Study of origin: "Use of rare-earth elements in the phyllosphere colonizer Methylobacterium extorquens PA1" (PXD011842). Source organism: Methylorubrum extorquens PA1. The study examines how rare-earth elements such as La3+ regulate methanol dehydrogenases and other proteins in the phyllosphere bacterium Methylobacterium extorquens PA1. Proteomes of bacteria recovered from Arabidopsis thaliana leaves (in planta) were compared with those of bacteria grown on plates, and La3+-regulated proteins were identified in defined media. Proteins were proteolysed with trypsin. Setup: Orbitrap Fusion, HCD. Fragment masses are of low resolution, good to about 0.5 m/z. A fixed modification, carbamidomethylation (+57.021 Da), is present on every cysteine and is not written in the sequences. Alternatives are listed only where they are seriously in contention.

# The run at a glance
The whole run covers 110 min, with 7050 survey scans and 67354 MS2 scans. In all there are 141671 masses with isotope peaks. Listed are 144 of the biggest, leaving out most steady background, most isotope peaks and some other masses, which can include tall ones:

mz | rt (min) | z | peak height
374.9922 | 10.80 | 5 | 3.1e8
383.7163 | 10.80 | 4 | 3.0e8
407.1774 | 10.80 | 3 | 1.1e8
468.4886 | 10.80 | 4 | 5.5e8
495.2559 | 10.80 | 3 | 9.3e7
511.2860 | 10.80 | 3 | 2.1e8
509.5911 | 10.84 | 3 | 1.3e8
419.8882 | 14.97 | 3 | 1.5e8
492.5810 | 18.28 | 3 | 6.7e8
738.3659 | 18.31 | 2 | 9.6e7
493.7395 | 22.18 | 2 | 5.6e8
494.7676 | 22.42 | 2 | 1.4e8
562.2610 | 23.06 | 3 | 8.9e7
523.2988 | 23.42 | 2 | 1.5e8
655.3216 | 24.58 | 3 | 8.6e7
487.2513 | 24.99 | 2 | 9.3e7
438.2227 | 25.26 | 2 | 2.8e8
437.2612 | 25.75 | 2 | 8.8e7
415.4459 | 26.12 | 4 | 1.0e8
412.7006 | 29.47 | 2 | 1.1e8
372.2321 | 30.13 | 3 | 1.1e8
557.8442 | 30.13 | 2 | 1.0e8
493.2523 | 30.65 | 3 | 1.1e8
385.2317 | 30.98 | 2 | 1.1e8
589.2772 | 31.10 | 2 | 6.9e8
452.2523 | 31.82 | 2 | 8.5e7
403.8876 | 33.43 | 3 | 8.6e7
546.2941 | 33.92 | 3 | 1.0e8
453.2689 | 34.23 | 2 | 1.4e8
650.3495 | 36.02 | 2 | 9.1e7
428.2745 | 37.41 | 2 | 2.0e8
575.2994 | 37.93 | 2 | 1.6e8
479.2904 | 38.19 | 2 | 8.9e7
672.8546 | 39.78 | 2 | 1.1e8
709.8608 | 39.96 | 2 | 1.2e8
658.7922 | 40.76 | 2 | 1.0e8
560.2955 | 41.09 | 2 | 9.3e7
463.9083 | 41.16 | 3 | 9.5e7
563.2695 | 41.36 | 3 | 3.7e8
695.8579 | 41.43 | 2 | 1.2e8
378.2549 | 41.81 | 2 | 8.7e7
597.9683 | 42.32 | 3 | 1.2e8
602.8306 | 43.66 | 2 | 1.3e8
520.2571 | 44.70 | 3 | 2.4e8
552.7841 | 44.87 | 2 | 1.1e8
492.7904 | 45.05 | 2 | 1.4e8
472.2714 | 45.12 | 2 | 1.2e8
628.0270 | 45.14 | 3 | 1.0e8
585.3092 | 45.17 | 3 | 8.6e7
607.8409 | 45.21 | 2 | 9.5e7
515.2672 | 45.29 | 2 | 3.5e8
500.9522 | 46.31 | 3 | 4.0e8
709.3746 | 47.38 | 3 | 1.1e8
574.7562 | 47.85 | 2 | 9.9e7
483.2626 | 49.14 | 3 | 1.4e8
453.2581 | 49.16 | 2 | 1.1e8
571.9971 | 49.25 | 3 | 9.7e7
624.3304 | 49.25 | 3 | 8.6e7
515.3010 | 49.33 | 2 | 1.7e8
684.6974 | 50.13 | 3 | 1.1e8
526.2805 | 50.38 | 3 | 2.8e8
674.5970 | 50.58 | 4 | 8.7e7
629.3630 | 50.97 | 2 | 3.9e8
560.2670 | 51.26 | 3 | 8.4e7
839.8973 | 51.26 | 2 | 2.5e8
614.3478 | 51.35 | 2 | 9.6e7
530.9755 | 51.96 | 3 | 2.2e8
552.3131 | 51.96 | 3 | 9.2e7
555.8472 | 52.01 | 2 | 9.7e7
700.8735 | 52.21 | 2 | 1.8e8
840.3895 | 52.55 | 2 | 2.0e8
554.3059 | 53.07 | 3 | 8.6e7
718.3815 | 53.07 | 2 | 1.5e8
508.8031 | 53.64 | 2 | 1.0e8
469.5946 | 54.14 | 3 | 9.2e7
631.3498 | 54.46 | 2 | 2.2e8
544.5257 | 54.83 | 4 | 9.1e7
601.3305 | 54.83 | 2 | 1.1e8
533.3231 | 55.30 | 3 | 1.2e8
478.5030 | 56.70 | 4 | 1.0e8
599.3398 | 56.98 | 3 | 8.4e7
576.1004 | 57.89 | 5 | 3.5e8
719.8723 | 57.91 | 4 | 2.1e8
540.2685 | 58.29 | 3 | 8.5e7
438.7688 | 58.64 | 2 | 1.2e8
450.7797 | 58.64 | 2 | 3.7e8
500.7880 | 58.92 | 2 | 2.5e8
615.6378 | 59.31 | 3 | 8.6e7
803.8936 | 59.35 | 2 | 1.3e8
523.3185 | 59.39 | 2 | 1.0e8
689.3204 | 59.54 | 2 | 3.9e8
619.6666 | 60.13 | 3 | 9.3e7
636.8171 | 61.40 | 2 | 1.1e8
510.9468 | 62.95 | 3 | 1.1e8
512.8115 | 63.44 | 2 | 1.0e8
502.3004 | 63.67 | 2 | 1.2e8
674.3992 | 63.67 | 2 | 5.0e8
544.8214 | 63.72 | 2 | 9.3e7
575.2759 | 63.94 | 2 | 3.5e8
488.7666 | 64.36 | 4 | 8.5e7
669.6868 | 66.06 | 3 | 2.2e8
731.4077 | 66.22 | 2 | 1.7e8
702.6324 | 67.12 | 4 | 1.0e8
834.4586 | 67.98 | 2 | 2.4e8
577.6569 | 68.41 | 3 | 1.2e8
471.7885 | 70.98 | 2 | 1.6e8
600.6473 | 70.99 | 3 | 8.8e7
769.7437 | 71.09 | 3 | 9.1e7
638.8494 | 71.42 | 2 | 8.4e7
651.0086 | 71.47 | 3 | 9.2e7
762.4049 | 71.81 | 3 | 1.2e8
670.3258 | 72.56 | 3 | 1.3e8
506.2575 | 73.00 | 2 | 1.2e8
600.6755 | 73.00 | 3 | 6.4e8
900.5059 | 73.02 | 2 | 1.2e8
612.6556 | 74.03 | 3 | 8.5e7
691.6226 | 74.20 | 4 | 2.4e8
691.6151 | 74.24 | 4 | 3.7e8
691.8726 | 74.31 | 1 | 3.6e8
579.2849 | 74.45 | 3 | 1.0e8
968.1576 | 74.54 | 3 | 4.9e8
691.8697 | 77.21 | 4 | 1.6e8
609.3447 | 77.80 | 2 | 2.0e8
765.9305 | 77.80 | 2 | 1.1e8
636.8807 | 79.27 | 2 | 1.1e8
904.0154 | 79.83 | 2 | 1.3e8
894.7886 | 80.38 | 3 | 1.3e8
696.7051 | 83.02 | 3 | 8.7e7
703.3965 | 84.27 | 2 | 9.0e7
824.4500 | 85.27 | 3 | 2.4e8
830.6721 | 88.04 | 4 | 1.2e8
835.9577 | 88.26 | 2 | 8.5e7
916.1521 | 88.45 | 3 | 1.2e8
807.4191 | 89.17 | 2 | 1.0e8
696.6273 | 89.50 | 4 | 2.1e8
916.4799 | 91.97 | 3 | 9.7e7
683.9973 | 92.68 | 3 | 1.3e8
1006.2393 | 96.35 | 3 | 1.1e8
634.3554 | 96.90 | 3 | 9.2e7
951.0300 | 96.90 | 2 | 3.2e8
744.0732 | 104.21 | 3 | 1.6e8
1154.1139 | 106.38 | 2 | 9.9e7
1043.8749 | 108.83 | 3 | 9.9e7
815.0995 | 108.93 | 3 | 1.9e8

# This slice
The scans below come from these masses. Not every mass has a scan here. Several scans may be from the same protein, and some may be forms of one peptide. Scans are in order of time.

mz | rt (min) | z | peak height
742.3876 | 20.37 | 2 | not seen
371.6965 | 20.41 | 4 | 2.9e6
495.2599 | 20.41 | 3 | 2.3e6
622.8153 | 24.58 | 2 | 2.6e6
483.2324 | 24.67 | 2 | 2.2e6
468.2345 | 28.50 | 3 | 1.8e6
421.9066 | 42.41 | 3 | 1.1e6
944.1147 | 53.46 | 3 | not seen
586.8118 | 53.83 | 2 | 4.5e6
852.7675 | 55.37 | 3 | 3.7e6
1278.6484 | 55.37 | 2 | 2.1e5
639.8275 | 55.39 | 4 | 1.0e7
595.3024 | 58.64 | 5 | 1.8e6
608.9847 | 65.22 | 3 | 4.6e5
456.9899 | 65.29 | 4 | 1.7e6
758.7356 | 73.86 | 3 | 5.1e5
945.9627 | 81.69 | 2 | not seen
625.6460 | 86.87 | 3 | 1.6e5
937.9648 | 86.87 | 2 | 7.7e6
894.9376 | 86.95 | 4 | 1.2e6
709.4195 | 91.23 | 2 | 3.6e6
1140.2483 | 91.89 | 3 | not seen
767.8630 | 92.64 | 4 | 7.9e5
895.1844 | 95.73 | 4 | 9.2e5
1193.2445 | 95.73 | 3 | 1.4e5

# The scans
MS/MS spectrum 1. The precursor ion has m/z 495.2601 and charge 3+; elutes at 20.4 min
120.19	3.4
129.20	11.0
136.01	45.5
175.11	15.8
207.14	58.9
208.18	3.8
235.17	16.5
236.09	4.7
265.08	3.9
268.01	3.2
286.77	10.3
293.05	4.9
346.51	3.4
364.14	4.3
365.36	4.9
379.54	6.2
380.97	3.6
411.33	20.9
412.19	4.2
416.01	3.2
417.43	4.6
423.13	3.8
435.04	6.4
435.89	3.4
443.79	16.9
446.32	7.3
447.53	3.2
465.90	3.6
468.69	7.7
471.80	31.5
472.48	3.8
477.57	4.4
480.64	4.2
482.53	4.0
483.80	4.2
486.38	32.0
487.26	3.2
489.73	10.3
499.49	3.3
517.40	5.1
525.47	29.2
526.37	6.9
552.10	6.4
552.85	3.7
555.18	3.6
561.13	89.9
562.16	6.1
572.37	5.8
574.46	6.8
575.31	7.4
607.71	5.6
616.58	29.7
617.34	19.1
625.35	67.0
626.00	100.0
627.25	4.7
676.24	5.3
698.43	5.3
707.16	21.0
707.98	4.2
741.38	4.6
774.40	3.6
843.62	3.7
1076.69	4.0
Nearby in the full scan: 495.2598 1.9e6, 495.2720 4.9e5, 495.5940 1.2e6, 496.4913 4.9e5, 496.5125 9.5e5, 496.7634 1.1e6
Suggested sequence: AYEAYKGEIAGRR
Probability correct: 99%
Protein: Large ribosomal subunit assembly factor BipA (typA, A0A1S1P7R4, Methylorubrum extorquens)
Labelled peaks: 136.01 is imm. Y, 175.11 is y1, 207.14 is a2, 235.17 is b2, 286.77 is y5^2, 364.14 is b3, 411.33 is y11-H2O^3, 443.79 is y8^2, 471.80 is y12^3, 525.47 is y9^2, 561.13 is y10^2, 572.37 is y5, 616.58 is y11-H2O^2, 625.35 is y11^2, 707.16 is y12^2

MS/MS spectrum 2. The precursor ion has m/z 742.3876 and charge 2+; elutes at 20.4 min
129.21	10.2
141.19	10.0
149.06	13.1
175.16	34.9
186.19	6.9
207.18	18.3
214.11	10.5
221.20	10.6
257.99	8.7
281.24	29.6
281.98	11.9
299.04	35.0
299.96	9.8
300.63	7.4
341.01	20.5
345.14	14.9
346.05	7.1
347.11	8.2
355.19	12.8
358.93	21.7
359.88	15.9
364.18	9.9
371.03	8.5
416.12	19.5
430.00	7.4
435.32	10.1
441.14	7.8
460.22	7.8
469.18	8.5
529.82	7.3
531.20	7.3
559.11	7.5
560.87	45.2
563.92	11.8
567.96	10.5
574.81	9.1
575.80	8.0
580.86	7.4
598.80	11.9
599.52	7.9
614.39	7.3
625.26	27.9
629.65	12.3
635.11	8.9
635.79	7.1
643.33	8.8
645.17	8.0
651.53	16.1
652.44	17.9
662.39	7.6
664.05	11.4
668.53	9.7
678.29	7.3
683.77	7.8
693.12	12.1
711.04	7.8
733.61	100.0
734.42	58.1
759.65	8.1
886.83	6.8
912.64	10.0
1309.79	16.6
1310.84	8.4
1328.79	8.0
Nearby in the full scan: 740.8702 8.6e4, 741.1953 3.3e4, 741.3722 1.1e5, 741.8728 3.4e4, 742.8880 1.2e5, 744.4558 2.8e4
Same neutral mass as scan 1, in a different charge state and at about the same time. Recurring here: scan 1's b3, y1, y10^2 and y11^2.
Suggested sequence: AYEAYKGEIAGRR
Probability correct: 98%
Protein: Large ribosomal subunit assembly factor BipA (typA, A0A1S1P7R4, Methylorubrum extorquens)
Labelled peaks: 175.16 is y1, 207.18 is a2, 364.18 is b3, 435.32 is b4, 441.14 is y4-H2O, 560.87 is y10^2, 625.26 is y11^2, 733.61 is parent-H2O^2, 912.64 is b8, 1309.79 is b12, 1310.84 is b12+i

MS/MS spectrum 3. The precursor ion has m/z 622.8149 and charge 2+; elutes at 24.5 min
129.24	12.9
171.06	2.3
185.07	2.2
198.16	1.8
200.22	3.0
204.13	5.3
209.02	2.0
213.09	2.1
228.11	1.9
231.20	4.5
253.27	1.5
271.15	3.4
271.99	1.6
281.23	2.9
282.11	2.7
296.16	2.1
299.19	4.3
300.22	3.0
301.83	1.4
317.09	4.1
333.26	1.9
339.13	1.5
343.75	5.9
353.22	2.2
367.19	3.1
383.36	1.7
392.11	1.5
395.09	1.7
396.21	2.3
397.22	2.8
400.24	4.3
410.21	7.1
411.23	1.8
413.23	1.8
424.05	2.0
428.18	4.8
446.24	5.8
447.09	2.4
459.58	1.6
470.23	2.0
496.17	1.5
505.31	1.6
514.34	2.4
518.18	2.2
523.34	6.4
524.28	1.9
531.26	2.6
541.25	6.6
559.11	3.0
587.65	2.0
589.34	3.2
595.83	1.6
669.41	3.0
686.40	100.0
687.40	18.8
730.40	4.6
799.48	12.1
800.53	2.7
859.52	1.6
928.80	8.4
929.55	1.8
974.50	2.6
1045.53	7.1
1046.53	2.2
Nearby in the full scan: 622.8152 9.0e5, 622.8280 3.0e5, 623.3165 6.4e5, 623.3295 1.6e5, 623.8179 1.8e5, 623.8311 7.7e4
Suggested sequence: AGSTELPAANASR
Probability correct: 99%
Protein: HTH-type transcriptional regulator TtmR (ttmR, P0DX95, Methylorubrum extorquens)
Labelled peaks: 129.24 is b2, 198.16 is b3-H2O, 299.19 is b4-H2O, 317.09 is b4, 333.26 is y3, 343.75 is y7^2, 400.24 is y8^2, 428.18 is b5-H2O, 446.24 is b5, 518.18 is y5, 541.25 is b6-H2O, 589.34 is y6, 669.41 is y7-NH3, 686.40 is y7, 687.40 is y7+i, 799.48 is y8, 800.53 is y8+i

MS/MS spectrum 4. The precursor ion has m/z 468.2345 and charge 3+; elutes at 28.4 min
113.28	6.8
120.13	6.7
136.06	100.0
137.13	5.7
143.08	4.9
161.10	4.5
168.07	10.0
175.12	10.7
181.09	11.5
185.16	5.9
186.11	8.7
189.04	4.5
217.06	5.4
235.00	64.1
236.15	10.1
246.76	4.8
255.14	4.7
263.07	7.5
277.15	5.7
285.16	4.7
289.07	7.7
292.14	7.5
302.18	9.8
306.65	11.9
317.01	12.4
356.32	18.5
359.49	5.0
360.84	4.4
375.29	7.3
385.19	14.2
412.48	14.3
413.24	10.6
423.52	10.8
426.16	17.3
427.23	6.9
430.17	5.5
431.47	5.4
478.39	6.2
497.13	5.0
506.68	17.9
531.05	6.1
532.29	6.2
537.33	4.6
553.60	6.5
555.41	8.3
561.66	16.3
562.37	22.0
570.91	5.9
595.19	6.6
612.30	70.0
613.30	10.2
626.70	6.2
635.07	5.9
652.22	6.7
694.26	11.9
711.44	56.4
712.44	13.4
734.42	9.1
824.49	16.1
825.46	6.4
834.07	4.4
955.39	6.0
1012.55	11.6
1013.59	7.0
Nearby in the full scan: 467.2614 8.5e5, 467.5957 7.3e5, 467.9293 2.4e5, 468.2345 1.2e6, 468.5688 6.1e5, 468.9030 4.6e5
Suggested sequence: VYQGMIVGEHNR
Probability correct: 99%
Protein: Large ribosomal subunit assembly factor BipA (typA, A0A1S1P7R4, Methylorubrum extorquens)
Labelled peaks: 136.06 is imm. Y, 175.12 is y1, 235.00 is a2, 263.07 is b2, 306.65 is y5^2, 356.32 is y6^2, 426.16 is y3, 427.23 is y3+i, 478.39 is y8^2, 506.68 is y9^2, 537.33 is y4-H2O, 555.41 is y4, 570.91 is y10^2, 612.30 is y5, 613.30 is y5+i, 711.44 is y6, 712.44 is y6+i, 824.49 is y7, 825.46 is y7+i, 1012.55 is y9, 1013.59 is y9+i

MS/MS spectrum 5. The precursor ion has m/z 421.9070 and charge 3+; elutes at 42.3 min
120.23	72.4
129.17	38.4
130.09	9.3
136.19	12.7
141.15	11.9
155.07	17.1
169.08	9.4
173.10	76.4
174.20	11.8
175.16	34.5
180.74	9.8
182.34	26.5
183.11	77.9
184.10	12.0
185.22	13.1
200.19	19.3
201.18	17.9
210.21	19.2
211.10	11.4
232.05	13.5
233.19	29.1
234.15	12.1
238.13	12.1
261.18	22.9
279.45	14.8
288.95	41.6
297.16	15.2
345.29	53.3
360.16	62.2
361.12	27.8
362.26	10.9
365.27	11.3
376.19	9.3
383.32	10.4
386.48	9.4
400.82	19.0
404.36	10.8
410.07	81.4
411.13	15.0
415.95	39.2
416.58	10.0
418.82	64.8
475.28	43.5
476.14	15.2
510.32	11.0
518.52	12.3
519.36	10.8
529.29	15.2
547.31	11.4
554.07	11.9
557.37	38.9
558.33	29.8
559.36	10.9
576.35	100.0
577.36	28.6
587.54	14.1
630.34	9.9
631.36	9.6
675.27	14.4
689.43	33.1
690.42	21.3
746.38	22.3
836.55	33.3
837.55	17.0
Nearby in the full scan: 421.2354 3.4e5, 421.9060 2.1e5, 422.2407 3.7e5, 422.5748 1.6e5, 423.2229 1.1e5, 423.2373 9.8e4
Suggested sequence: QVSIFLTDKGR
Probability correct: 99%
Protein: HTH-type transcriptional regulator TtmR (ttmR, P0DX95, Methylorubrum extorquens)
Labelled peaks: 120.23 is imm. F, 175.16 is y1, 180.74 is y3^2, 200.19 is a2, 232.05 is y2, 238.13 is y4^2, 288.95 is y5^2, 297.16 is b3-H2O, 360.16 is y3, 415.95 is parent-H2O^3, 418.82 is y7^2, 475.28 is y4, 476.14 is y4+i, 557.37 is b5-H2O, 576.35 is y5, 577.36 is y5+i, 689.43 is y6, 836.55 is y7, 837.55 is y7+i

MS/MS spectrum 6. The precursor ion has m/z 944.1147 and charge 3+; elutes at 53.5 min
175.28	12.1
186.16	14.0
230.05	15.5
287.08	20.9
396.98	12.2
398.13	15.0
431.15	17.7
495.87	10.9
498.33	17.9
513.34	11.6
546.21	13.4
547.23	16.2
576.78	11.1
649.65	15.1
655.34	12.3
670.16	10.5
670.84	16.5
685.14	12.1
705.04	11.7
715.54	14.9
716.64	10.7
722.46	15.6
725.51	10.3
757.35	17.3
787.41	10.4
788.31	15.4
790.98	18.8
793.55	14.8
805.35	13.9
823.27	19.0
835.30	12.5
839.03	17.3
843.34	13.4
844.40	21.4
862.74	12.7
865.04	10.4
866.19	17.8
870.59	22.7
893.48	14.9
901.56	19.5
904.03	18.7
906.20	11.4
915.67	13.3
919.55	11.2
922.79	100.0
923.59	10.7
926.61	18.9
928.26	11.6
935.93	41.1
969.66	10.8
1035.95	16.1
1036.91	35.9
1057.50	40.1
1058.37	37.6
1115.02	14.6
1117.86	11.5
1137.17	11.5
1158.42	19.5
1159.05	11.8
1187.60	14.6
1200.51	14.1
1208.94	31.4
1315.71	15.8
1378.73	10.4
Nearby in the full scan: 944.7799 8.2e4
Suggested sequence: unidentified

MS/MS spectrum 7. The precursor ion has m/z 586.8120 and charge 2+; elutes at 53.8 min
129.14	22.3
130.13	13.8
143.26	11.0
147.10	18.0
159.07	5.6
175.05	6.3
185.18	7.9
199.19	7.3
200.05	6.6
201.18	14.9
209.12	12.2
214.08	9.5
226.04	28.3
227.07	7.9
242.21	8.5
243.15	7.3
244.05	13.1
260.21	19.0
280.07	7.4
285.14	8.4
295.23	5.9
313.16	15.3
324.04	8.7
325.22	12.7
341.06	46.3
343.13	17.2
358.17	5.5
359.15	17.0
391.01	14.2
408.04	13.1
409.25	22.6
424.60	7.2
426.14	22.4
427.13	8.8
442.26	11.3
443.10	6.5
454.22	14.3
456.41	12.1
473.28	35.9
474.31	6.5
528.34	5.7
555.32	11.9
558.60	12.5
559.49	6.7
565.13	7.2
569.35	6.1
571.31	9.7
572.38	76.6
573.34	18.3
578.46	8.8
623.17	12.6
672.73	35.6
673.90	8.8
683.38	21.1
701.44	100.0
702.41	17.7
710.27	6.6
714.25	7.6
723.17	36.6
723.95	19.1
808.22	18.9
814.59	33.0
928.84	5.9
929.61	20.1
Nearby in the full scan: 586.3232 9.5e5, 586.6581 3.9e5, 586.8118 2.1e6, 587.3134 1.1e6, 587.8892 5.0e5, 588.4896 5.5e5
Suggested sequence: ENDLEVNVLK
Probability correct: 99%
Protein: Large ribosomal subunit assembly factor BipA (typA, A0A1S1P7R4, Methylorubrum extorquens)
Labelled peaks: 129.14 is y1-H2O, 147.10 is y1, 226.04 is b2-H2O, 242.21 is y2-H2O, 244.05 is b2, 260.21 is y2, 341.06 is b3-H2O, 359.15 is b3, 408.04 is y7^2, 454.22 is b4-H2O, 473.28 is y4, 474.31 is y4+i, 555.32 is y5-NH3, 572.38 is y5, 573.34 is y5+i, 683.38 is y6-H2O or b6-NH3, 701.44 is y6, 702.41 is y6+i, 814.59 is y7, 929.61 is y8

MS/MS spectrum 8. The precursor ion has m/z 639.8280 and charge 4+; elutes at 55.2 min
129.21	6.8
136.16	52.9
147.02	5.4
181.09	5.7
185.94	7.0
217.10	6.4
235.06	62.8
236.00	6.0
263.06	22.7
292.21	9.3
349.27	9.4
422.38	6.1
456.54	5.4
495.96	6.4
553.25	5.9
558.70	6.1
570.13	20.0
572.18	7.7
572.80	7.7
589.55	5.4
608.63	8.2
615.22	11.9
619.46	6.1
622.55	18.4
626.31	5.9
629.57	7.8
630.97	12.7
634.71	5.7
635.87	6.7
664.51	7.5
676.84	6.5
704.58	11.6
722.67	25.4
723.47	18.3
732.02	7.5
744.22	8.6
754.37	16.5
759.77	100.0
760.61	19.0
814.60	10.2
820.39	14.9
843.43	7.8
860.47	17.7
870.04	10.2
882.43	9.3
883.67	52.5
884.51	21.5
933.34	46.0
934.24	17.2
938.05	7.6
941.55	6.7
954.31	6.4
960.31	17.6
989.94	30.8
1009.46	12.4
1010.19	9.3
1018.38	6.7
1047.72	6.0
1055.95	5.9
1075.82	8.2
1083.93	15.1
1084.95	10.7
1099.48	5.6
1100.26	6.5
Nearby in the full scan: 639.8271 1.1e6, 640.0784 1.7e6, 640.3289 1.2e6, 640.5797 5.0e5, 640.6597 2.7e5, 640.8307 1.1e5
Against scan 4, the neutral mass is about 1153.60 Da heavier. Shared peaks include that scan's b2. Shifted by that mass, divided by the ion's charge: scan 4's y5^2 to 883.67 (y15^2 here), y6^2 to 933.34 (y16^2 here), y9^2 to 1083.93 (y19^2 here).
Suggested sequence: VYQGMIVGEHNRENDLEVNVLK
Probability correct: 99%
Protein: Large ribosomal subunit assembly factor BipA (typA, A0A1S1P7R4, Methylorubrum extorquens)
Labelled peaks: 136.16 is imm. Y, 147.02 is y1, 235.06 is a2, 263.06 is b2, 572.18 is y5, 615.22 is b11^2, 622.55 is y16^3, 814.60 is y7 or b14^2, 883.67 is y15^2, 933.34 is y16^2, 960.31 is b9-NH3, 989.94 is y17^2, 1083.93 is y19^2, 1099.48 is b19^2

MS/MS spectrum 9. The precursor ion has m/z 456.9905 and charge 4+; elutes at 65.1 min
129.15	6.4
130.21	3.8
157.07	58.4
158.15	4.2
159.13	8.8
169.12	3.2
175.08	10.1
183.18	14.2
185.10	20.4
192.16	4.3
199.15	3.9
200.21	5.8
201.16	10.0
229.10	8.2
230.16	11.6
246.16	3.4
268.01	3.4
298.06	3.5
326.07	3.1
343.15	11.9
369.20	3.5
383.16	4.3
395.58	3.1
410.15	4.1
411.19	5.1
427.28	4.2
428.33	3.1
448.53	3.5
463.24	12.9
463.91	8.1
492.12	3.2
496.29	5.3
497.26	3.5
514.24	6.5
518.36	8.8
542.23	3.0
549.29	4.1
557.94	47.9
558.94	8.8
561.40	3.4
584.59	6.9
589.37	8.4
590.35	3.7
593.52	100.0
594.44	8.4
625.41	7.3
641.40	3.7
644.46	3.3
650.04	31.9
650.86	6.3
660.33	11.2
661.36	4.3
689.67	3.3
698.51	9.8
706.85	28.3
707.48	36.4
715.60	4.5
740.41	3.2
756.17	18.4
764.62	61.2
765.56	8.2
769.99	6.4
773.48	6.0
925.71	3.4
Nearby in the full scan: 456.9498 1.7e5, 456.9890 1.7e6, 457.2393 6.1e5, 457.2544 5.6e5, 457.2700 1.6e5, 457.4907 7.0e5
Suggested sequence: ALLDNLASMRDELHAR
Probability correct: 99%
Protein: HTH-type transcriptional regulator TtmR (ttmR, P0DX95, Methylorubrum extorquens)
Labelled peaks: 157.07 is a2 or y1-H2O, 175.08 is y1, 185.10 is b2, 229.10 is y2-NH3, 246.16 is y2, 383.16 is y3, 496.29 is y4, 514.24 is y8^2, 557.94 is y9^2, 593.52 is y10^2, 625.41 is y5, 650.04 is y11^2, 706.85 is y12^2, 740.41 is y6, 764.62 is y13^2

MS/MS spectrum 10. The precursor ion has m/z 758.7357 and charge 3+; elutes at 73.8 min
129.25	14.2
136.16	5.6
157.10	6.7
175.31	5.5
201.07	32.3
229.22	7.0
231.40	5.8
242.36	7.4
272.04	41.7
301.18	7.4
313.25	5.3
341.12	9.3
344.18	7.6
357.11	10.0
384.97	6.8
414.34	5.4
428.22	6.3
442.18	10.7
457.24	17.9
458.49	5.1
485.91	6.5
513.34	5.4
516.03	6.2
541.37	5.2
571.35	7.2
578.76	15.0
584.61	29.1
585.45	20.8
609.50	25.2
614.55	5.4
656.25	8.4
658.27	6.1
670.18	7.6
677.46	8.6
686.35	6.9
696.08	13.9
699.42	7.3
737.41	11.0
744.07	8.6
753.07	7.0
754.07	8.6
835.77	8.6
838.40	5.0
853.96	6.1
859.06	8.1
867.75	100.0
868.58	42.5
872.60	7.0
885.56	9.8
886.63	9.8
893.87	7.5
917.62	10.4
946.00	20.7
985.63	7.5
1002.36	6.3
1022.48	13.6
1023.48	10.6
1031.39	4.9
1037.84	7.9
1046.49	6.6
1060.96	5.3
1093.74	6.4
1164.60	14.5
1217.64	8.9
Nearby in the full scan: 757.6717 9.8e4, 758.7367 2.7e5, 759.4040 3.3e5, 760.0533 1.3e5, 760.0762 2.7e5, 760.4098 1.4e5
Suggested sequence: AEAIGVPMDLIAAHGAVSEPVAR
Probability correct: 99%
Protein: Damage-inducible protein CinA (BK022_02195, A0A1S1P9S6, Methylorubrum extorquens)
Labelled peaks: 157.10 is y1-H2O, 201.07 is b2, 272.04 is b3, 357.11 is a4, 442.18 is b5 or y4, 541.37 is b6, 571.35 is y5, 578.76 is y17^3, 658.27 is y6, 696.08 is y14^2, 867.75 is y17^2, 885.56 is y9, 946.00 is y19^2, 1022.48 is y10, 1023.48 is y10+i, 1164.60 is y12

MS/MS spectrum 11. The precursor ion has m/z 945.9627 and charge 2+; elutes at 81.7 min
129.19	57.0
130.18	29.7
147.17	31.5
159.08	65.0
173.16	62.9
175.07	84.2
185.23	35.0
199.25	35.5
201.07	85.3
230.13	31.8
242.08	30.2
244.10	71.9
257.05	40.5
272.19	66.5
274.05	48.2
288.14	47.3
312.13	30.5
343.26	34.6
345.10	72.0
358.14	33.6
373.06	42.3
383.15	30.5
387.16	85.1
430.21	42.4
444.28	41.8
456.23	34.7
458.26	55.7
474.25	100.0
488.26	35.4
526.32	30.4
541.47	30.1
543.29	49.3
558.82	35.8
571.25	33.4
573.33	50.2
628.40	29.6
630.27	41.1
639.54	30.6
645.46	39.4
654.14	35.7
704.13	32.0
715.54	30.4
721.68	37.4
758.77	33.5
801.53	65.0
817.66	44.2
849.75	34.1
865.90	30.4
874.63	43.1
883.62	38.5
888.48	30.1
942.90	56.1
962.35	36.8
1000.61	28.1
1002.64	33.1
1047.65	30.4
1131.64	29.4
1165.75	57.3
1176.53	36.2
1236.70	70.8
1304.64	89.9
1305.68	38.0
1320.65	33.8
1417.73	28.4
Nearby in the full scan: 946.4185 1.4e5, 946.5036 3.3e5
Suggested sequence: SLAW[Oxidation]IQDDELMEVTPK
Probability correct: 98%
Protein: Large ribosomal subunit assembly factor BipA (typA, A0A1S1P7R4, Methylorubrum extorquens)
Labelled peaks: 147.17 is y1, 173.16 is a2, 201.07 is b2, 244.10 is y2 or a3, 272.19 is b3, 345.10 is y3, 444.28 is y4, 456.23 is b4-H2O, 474.25 is b4, 573.33 is y5, 1176.53 is y10, 1304.64 is y11, 1305.68 is y11+i, 1417.73 is y12

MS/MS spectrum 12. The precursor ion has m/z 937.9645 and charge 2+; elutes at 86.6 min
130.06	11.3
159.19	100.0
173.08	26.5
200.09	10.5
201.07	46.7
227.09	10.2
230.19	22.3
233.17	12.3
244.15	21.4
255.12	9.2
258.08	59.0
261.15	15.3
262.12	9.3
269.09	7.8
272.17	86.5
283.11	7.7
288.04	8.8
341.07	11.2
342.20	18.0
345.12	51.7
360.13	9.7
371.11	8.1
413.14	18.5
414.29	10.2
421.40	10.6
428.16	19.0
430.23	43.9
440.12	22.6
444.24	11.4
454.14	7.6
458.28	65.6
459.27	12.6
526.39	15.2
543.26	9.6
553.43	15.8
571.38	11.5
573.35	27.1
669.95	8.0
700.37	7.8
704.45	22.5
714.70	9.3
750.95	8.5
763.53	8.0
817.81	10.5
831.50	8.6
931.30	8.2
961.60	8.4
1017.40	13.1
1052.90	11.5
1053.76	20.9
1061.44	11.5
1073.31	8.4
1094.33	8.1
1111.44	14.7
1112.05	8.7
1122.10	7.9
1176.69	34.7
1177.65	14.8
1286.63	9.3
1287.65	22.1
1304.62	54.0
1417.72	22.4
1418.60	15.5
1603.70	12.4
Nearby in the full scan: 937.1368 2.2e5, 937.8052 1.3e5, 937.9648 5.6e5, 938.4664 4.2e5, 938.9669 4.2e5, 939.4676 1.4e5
Relative to scan 11, this peptide measures about 16.00 Da lighter. Shared peaks include scan 11's b2, b3, y3, y4, y5, y10, y11 and y12. Moved by the same mass: scan 11's b4 to 458.28.
Suggested sequence: SLAWIQDDELMEVTPK
Probability correct: 99%
Protein: Large ribosomal subunit assembly factor BipA (typA, A0A1S1P7R4, Methylorubrum extorquens)
Labelled peaks: 130.06 is y1-NH3, 159.19 is imm. W, 173.08 is a2, 201.07 is b2, 227.09 is y2-NH3, 244.15 is y2 or a3, 255.12 is b3-NH3, 272.17 is b3, 345.12 is y3, 430.23 is a4, 444.24 is y4, 458.28 is b4, 459.27 is b4+i, 543.26 is a5, 553.43 is b5-H2O, 571.38 is b5, 573.35 is y5, 700.37 is y12-H2O^2, 704.45 is y6, 1061.44 is y9, 1176.69 is y10, 1177.65 is y10+i, 1286.63 is y11-H2O, 1287.65 is y11-NH3, 1304.62 is y11, 1417.72 is y12, 1418.60 is y12+i, 1603.70 is y13

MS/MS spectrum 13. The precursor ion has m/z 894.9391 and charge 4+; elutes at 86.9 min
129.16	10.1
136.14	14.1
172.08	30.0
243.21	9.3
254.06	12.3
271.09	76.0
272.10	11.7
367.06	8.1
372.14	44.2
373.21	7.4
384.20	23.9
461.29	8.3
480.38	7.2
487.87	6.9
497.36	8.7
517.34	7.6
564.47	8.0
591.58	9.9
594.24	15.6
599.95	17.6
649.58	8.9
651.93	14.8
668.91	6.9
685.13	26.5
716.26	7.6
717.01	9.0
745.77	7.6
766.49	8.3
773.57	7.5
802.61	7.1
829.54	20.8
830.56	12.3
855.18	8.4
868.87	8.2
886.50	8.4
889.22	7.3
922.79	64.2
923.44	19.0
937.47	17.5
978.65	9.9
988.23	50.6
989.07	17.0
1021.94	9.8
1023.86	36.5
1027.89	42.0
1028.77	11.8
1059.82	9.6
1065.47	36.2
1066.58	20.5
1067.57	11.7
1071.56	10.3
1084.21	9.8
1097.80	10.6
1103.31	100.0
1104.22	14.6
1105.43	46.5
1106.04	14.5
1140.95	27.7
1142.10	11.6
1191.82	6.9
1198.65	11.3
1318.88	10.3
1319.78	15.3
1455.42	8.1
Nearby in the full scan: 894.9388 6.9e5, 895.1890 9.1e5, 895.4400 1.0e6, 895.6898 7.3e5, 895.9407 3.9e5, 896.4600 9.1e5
Suggested sequence: NGVLISNDKGEAVAYAMWNLEDRGPMMIEPGAK
Probability correct: 99%
Protein: Large ribosomal subunit assembly factor BipA (typA, A0A1S1P7R4, Methylorubrum extorquens)
Labelled peaks: 136.14 is imm. Y, 172.08 is b2, 243.21 is a3, 254.06 is b3-NH3, 271.09 is b3, 372.14 is y4, 384.20 is b4, 480.38 is b5-NH3, 497.36 is b5, 564.47 is b11^2, 599.95 is b12^2, 649.58 is b13^2, 685.13 is b14^2, 716.26 is y13^2, 766.49 is b15^2, 829.54 is y15^2, 868.87 is b24^3, 922.79 is y16^2, 923.44 is b9-H2O, 988.23 is y17^2, 1023.86 is y18^2, 1027.89 is y28^3, 1103.31 is y30^3, 1105.43 is y19^2, 1140.95 is y20^2, 1198.65 is b12, 1318.88 is y24^2

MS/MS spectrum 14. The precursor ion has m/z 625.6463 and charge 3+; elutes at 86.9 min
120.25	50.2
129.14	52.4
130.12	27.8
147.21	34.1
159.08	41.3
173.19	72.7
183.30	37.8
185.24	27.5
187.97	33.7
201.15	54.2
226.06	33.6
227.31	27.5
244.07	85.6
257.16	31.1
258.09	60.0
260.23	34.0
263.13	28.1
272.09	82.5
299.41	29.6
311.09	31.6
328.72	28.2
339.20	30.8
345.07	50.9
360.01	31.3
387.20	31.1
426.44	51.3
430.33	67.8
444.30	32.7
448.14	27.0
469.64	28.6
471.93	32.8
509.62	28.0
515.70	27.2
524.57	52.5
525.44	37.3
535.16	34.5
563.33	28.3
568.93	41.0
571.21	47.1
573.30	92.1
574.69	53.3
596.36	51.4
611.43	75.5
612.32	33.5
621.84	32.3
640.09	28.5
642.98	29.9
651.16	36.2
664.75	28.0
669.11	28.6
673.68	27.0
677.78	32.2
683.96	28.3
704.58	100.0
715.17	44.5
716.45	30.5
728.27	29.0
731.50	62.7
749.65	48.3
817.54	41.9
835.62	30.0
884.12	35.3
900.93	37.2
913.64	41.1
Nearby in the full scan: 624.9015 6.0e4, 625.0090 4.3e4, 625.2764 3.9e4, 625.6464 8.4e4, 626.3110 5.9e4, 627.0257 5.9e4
Same neutral mass as scan 12, in a different charge state and at about the same time. The peaks in common include scan 12's b2, b3, b5, y3, y4 and y5.
Suggested sequence: SLAWIQDDELMEVTPK
Probability correct: 99%
Protein: Large ribosomal subunit assembly factor BipA (typA, A0A1S1P7R4, Methylorubrum extorquens)
Labelled peaks: 147.21 is y1, 159.08 is imm. W, 173.19 is a2 or y3^2, 201.15 is b2, 244.07 is y2, 272.09 is b3, 345.07 is y3, 444.30 is y4, 571.21 is b5, 573.30 is y5, 642.98 is b11-H2O^2, 716.45 is b12^2, 817.54 is y7

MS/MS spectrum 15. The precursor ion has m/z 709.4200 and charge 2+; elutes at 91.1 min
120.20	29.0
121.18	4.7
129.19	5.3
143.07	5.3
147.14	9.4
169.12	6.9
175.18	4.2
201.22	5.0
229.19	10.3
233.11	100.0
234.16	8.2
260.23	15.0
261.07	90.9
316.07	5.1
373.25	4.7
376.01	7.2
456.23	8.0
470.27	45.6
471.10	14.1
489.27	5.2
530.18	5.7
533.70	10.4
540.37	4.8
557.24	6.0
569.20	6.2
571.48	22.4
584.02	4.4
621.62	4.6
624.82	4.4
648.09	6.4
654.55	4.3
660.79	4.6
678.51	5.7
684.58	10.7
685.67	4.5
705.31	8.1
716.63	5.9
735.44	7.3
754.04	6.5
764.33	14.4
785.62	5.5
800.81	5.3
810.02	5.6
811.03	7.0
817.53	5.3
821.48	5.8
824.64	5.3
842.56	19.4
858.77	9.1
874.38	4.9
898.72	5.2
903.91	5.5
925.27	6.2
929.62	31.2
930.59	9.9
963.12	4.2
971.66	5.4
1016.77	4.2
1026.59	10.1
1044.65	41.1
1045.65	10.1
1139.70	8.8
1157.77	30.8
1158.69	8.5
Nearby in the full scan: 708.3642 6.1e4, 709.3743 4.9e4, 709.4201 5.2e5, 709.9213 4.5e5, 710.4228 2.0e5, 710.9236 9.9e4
Suggested sequence: LFLDSGTLTPLLK
Probability correct: 99%
Protein: HTH-type transcriptional regulator TtmR (ttmR, P0DX95, Methylorubrum extorquens)
Labelled peaks: 120.20 is imm. F, 129.19 is y1-H2O, 147.14 is y1, 233.11 is a2, 260.23 is y2, 261.07 is b2, 373.25 is y3, 470.27 is y4, 471.10 is y4+i, 489.27 is b4, 571.48 is y5, 684.58 is y6, 685.67 is y6+i, 785.62 is y7, 824.64 is y8-H2O, 842.56 is y8, 929.62 is y9, 930.59 is y9+i, 1026.59 is y10-H2O, 1044.65 is y10, 1139.70 is y11-H2O, 1157.77 is y11, 1158.69 is b11

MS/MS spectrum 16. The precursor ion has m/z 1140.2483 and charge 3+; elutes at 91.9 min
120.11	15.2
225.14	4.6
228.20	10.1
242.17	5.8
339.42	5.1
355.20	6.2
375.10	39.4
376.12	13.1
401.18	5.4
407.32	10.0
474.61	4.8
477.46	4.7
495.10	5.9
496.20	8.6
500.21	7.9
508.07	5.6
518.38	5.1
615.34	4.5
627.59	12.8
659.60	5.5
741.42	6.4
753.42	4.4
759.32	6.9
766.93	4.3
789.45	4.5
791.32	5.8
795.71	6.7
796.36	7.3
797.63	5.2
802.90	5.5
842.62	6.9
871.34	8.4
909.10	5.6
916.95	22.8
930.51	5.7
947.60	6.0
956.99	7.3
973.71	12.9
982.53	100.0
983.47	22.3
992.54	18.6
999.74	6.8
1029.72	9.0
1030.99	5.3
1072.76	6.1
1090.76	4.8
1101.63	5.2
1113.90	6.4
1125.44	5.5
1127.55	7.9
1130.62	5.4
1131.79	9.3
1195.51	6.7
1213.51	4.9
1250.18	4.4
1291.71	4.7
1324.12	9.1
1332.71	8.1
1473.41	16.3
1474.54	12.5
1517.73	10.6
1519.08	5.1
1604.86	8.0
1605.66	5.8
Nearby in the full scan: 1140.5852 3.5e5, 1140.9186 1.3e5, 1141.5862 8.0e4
Suggested sequence: unidentified

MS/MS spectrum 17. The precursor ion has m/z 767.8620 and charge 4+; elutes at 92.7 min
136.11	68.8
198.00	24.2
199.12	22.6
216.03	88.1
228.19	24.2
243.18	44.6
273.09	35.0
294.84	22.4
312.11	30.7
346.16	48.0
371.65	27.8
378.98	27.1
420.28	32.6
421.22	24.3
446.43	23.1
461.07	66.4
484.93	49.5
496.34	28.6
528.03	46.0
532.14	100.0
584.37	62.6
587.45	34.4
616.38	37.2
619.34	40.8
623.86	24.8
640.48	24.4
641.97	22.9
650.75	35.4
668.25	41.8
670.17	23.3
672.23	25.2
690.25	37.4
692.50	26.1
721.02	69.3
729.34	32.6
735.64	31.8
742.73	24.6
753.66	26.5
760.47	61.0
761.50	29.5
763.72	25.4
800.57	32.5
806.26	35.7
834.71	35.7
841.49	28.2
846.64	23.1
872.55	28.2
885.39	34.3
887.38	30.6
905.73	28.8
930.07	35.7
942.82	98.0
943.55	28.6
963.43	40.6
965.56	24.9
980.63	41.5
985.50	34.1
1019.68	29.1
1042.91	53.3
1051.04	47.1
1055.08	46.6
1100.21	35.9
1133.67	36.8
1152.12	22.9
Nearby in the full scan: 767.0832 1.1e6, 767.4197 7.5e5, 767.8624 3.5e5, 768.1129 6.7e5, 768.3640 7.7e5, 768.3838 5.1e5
Suggested sequence: SQTGRDDPQSLDSQLCFAVYAAAHAFGR
Probability correct: 99%
Protein: HTH-type transcriptional regulator TtmR (ttmR, P0DX95, Methylorubrum extorquens)
Labelled peaks: 136.11 is imm. Y, 198.00 is b2-H2O, 216.03 is b2, 378.98 is y3, 587.45 is y5, 650.75 is b12^2, 721.02 is y13^2, 729.34 is y7, 760.47 is b7, 761.50 is b7+i, 763.72 is parent-H2O^4, 800.57 is y8, 841.49 is y15^2, 885.39 is y16^2, 942.82 is y17^2, 963.43 is y9, 965.56 is b27^3, 985.50 is b9, 1042.91 is y19^2, 1133.67 is y11

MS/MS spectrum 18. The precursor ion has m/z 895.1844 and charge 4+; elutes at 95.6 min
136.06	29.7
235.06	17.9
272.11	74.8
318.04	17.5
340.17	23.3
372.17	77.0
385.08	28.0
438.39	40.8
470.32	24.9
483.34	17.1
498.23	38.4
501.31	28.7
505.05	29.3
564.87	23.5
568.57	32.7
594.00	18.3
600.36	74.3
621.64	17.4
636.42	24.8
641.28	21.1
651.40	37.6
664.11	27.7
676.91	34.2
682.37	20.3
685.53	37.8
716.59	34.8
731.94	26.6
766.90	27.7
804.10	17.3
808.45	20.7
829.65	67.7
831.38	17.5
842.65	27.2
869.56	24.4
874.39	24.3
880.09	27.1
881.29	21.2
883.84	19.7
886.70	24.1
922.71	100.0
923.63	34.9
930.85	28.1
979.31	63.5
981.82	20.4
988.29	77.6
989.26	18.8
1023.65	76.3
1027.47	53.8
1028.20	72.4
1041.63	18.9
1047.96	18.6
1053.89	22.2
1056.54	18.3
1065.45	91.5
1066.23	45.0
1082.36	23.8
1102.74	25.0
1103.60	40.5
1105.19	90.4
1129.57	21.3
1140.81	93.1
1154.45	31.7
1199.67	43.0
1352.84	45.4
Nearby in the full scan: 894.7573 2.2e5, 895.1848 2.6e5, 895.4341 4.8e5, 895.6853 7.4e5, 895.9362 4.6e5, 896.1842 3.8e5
Relative to scan 13, this peptide measures about 0.98 Da heavier. Shared peaks include scan 13's y4, y15^2, y16^2, y17^2, y18^2, y19^2, y20^2 and y28^3.
Suggested sequence: N[Deamidated]GVLISNDKGEAVAYAMWNLEDRGPMMIEPGAK
Probability correct: 95%
Protein: Large ribosomal subunit assembly factor BipA (typA, A0A1S1P7R4, Methylorubrum extorquens)
Labelled peaks: 136.06 is imm. Y, 272.11 is b3, 372.17 is y4, 385.08 is b4, 470.32 is a5, 498.23 is b5, 501.31 is y5, 564.87 is b11^2, 594.00 is y11^2, 600.36 is b12^2, 651.40 is y12^2, 682.37 is b7-NH3, 685.53 is b14^2, 766.90 is b15^2, 829.65 is y15^2, 922.71 is y16^2, 988.29 is y17^2, 1023.65 is y18^2, 1027.47 is y28^3, 1065.45 is y29^3 or b20-H2O^2, 1105.19 is y19^2, 1140.81 is y20^2, 1199.67 is b12

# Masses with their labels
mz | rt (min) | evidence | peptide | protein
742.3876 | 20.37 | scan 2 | AYEAYKGEIAGRR | typA
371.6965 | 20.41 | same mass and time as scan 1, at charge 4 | AYEAYKGEIAGRR | typA
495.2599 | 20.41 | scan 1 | AYEAYKGEIAGRR | typA
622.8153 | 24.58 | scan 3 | AGSTELPAANASR | ttmR
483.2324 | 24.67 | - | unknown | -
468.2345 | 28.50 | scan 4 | VYQGMIVGEHNR | typA
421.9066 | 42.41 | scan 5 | QVSIFLTDKGR | ttmR
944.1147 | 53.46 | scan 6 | unknown | -
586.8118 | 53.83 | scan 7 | ENDLEVNVLK | typA
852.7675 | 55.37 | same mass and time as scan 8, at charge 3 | VYQGMIVGEHNRENDLEVNVLK | typA
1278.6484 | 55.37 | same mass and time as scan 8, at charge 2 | VYQGMIVGEHNRENDLEVNVLK | typA
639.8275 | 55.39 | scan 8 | VYQGMIVGEHNRENDLEVNVLK | typA
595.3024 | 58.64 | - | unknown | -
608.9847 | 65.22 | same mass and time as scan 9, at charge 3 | ALLDNLASMRDELHAR | ttmR
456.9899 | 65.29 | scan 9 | ALLDNLASMRDELHAR | ttmR
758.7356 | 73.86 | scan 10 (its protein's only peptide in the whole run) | AEAIGVPMDLIAAHGAVSEPVAR | Damage-inducible protein CinA (A0A1S1P9S6) (rests on one peptide)
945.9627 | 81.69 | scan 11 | SLAW[Oxidation]IQDDELMEVTPK | typA
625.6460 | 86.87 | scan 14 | SLAWIQDDELMEVTPK | typA
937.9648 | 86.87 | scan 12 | SLAWIQDDELMEVTPK | typA
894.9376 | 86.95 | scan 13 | NGVLISNDKGEAVAYAMWNLEDRGPMMIEPGAK | typA
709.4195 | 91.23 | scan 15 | LFLDSGTLTPLLK | ttmR
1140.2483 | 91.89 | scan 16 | unknown | -
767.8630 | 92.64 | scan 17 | SQTGRDDPQSLDSQLCFAVYAAAHAFGR | ttmR
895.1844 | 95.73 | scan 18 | N[Deamidated]GVLISNDKGEAVAYAMWNLEDRGPMMIEPGAK | typA
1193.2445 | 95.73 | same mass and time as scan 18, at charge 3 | N[Deamidated]GVLISNDKGEAVAYAMWNLEDRGPMMIEPGAK | typA

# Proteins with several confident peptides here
- Scans 1, 2, 4, 7, 8, 11, 12, 13, 14 and 18: 6 peptides of Large ribosomal subunit assembly factor BipA (typA, A0A1S1P7R4, Methylorubrum extorquens). These scans cover residues 471-538 and 567-582 of its 608 residues.
- Scans 3, 5, 9, 15 and 17: 5 peptides of HTH-type transcriptional regulator TtmR (ttmR, P0DX95, Methylorubrum extorquens). These scans cover residues 36-63, 100-112, 131-141 and 167-195 of its 195 residues.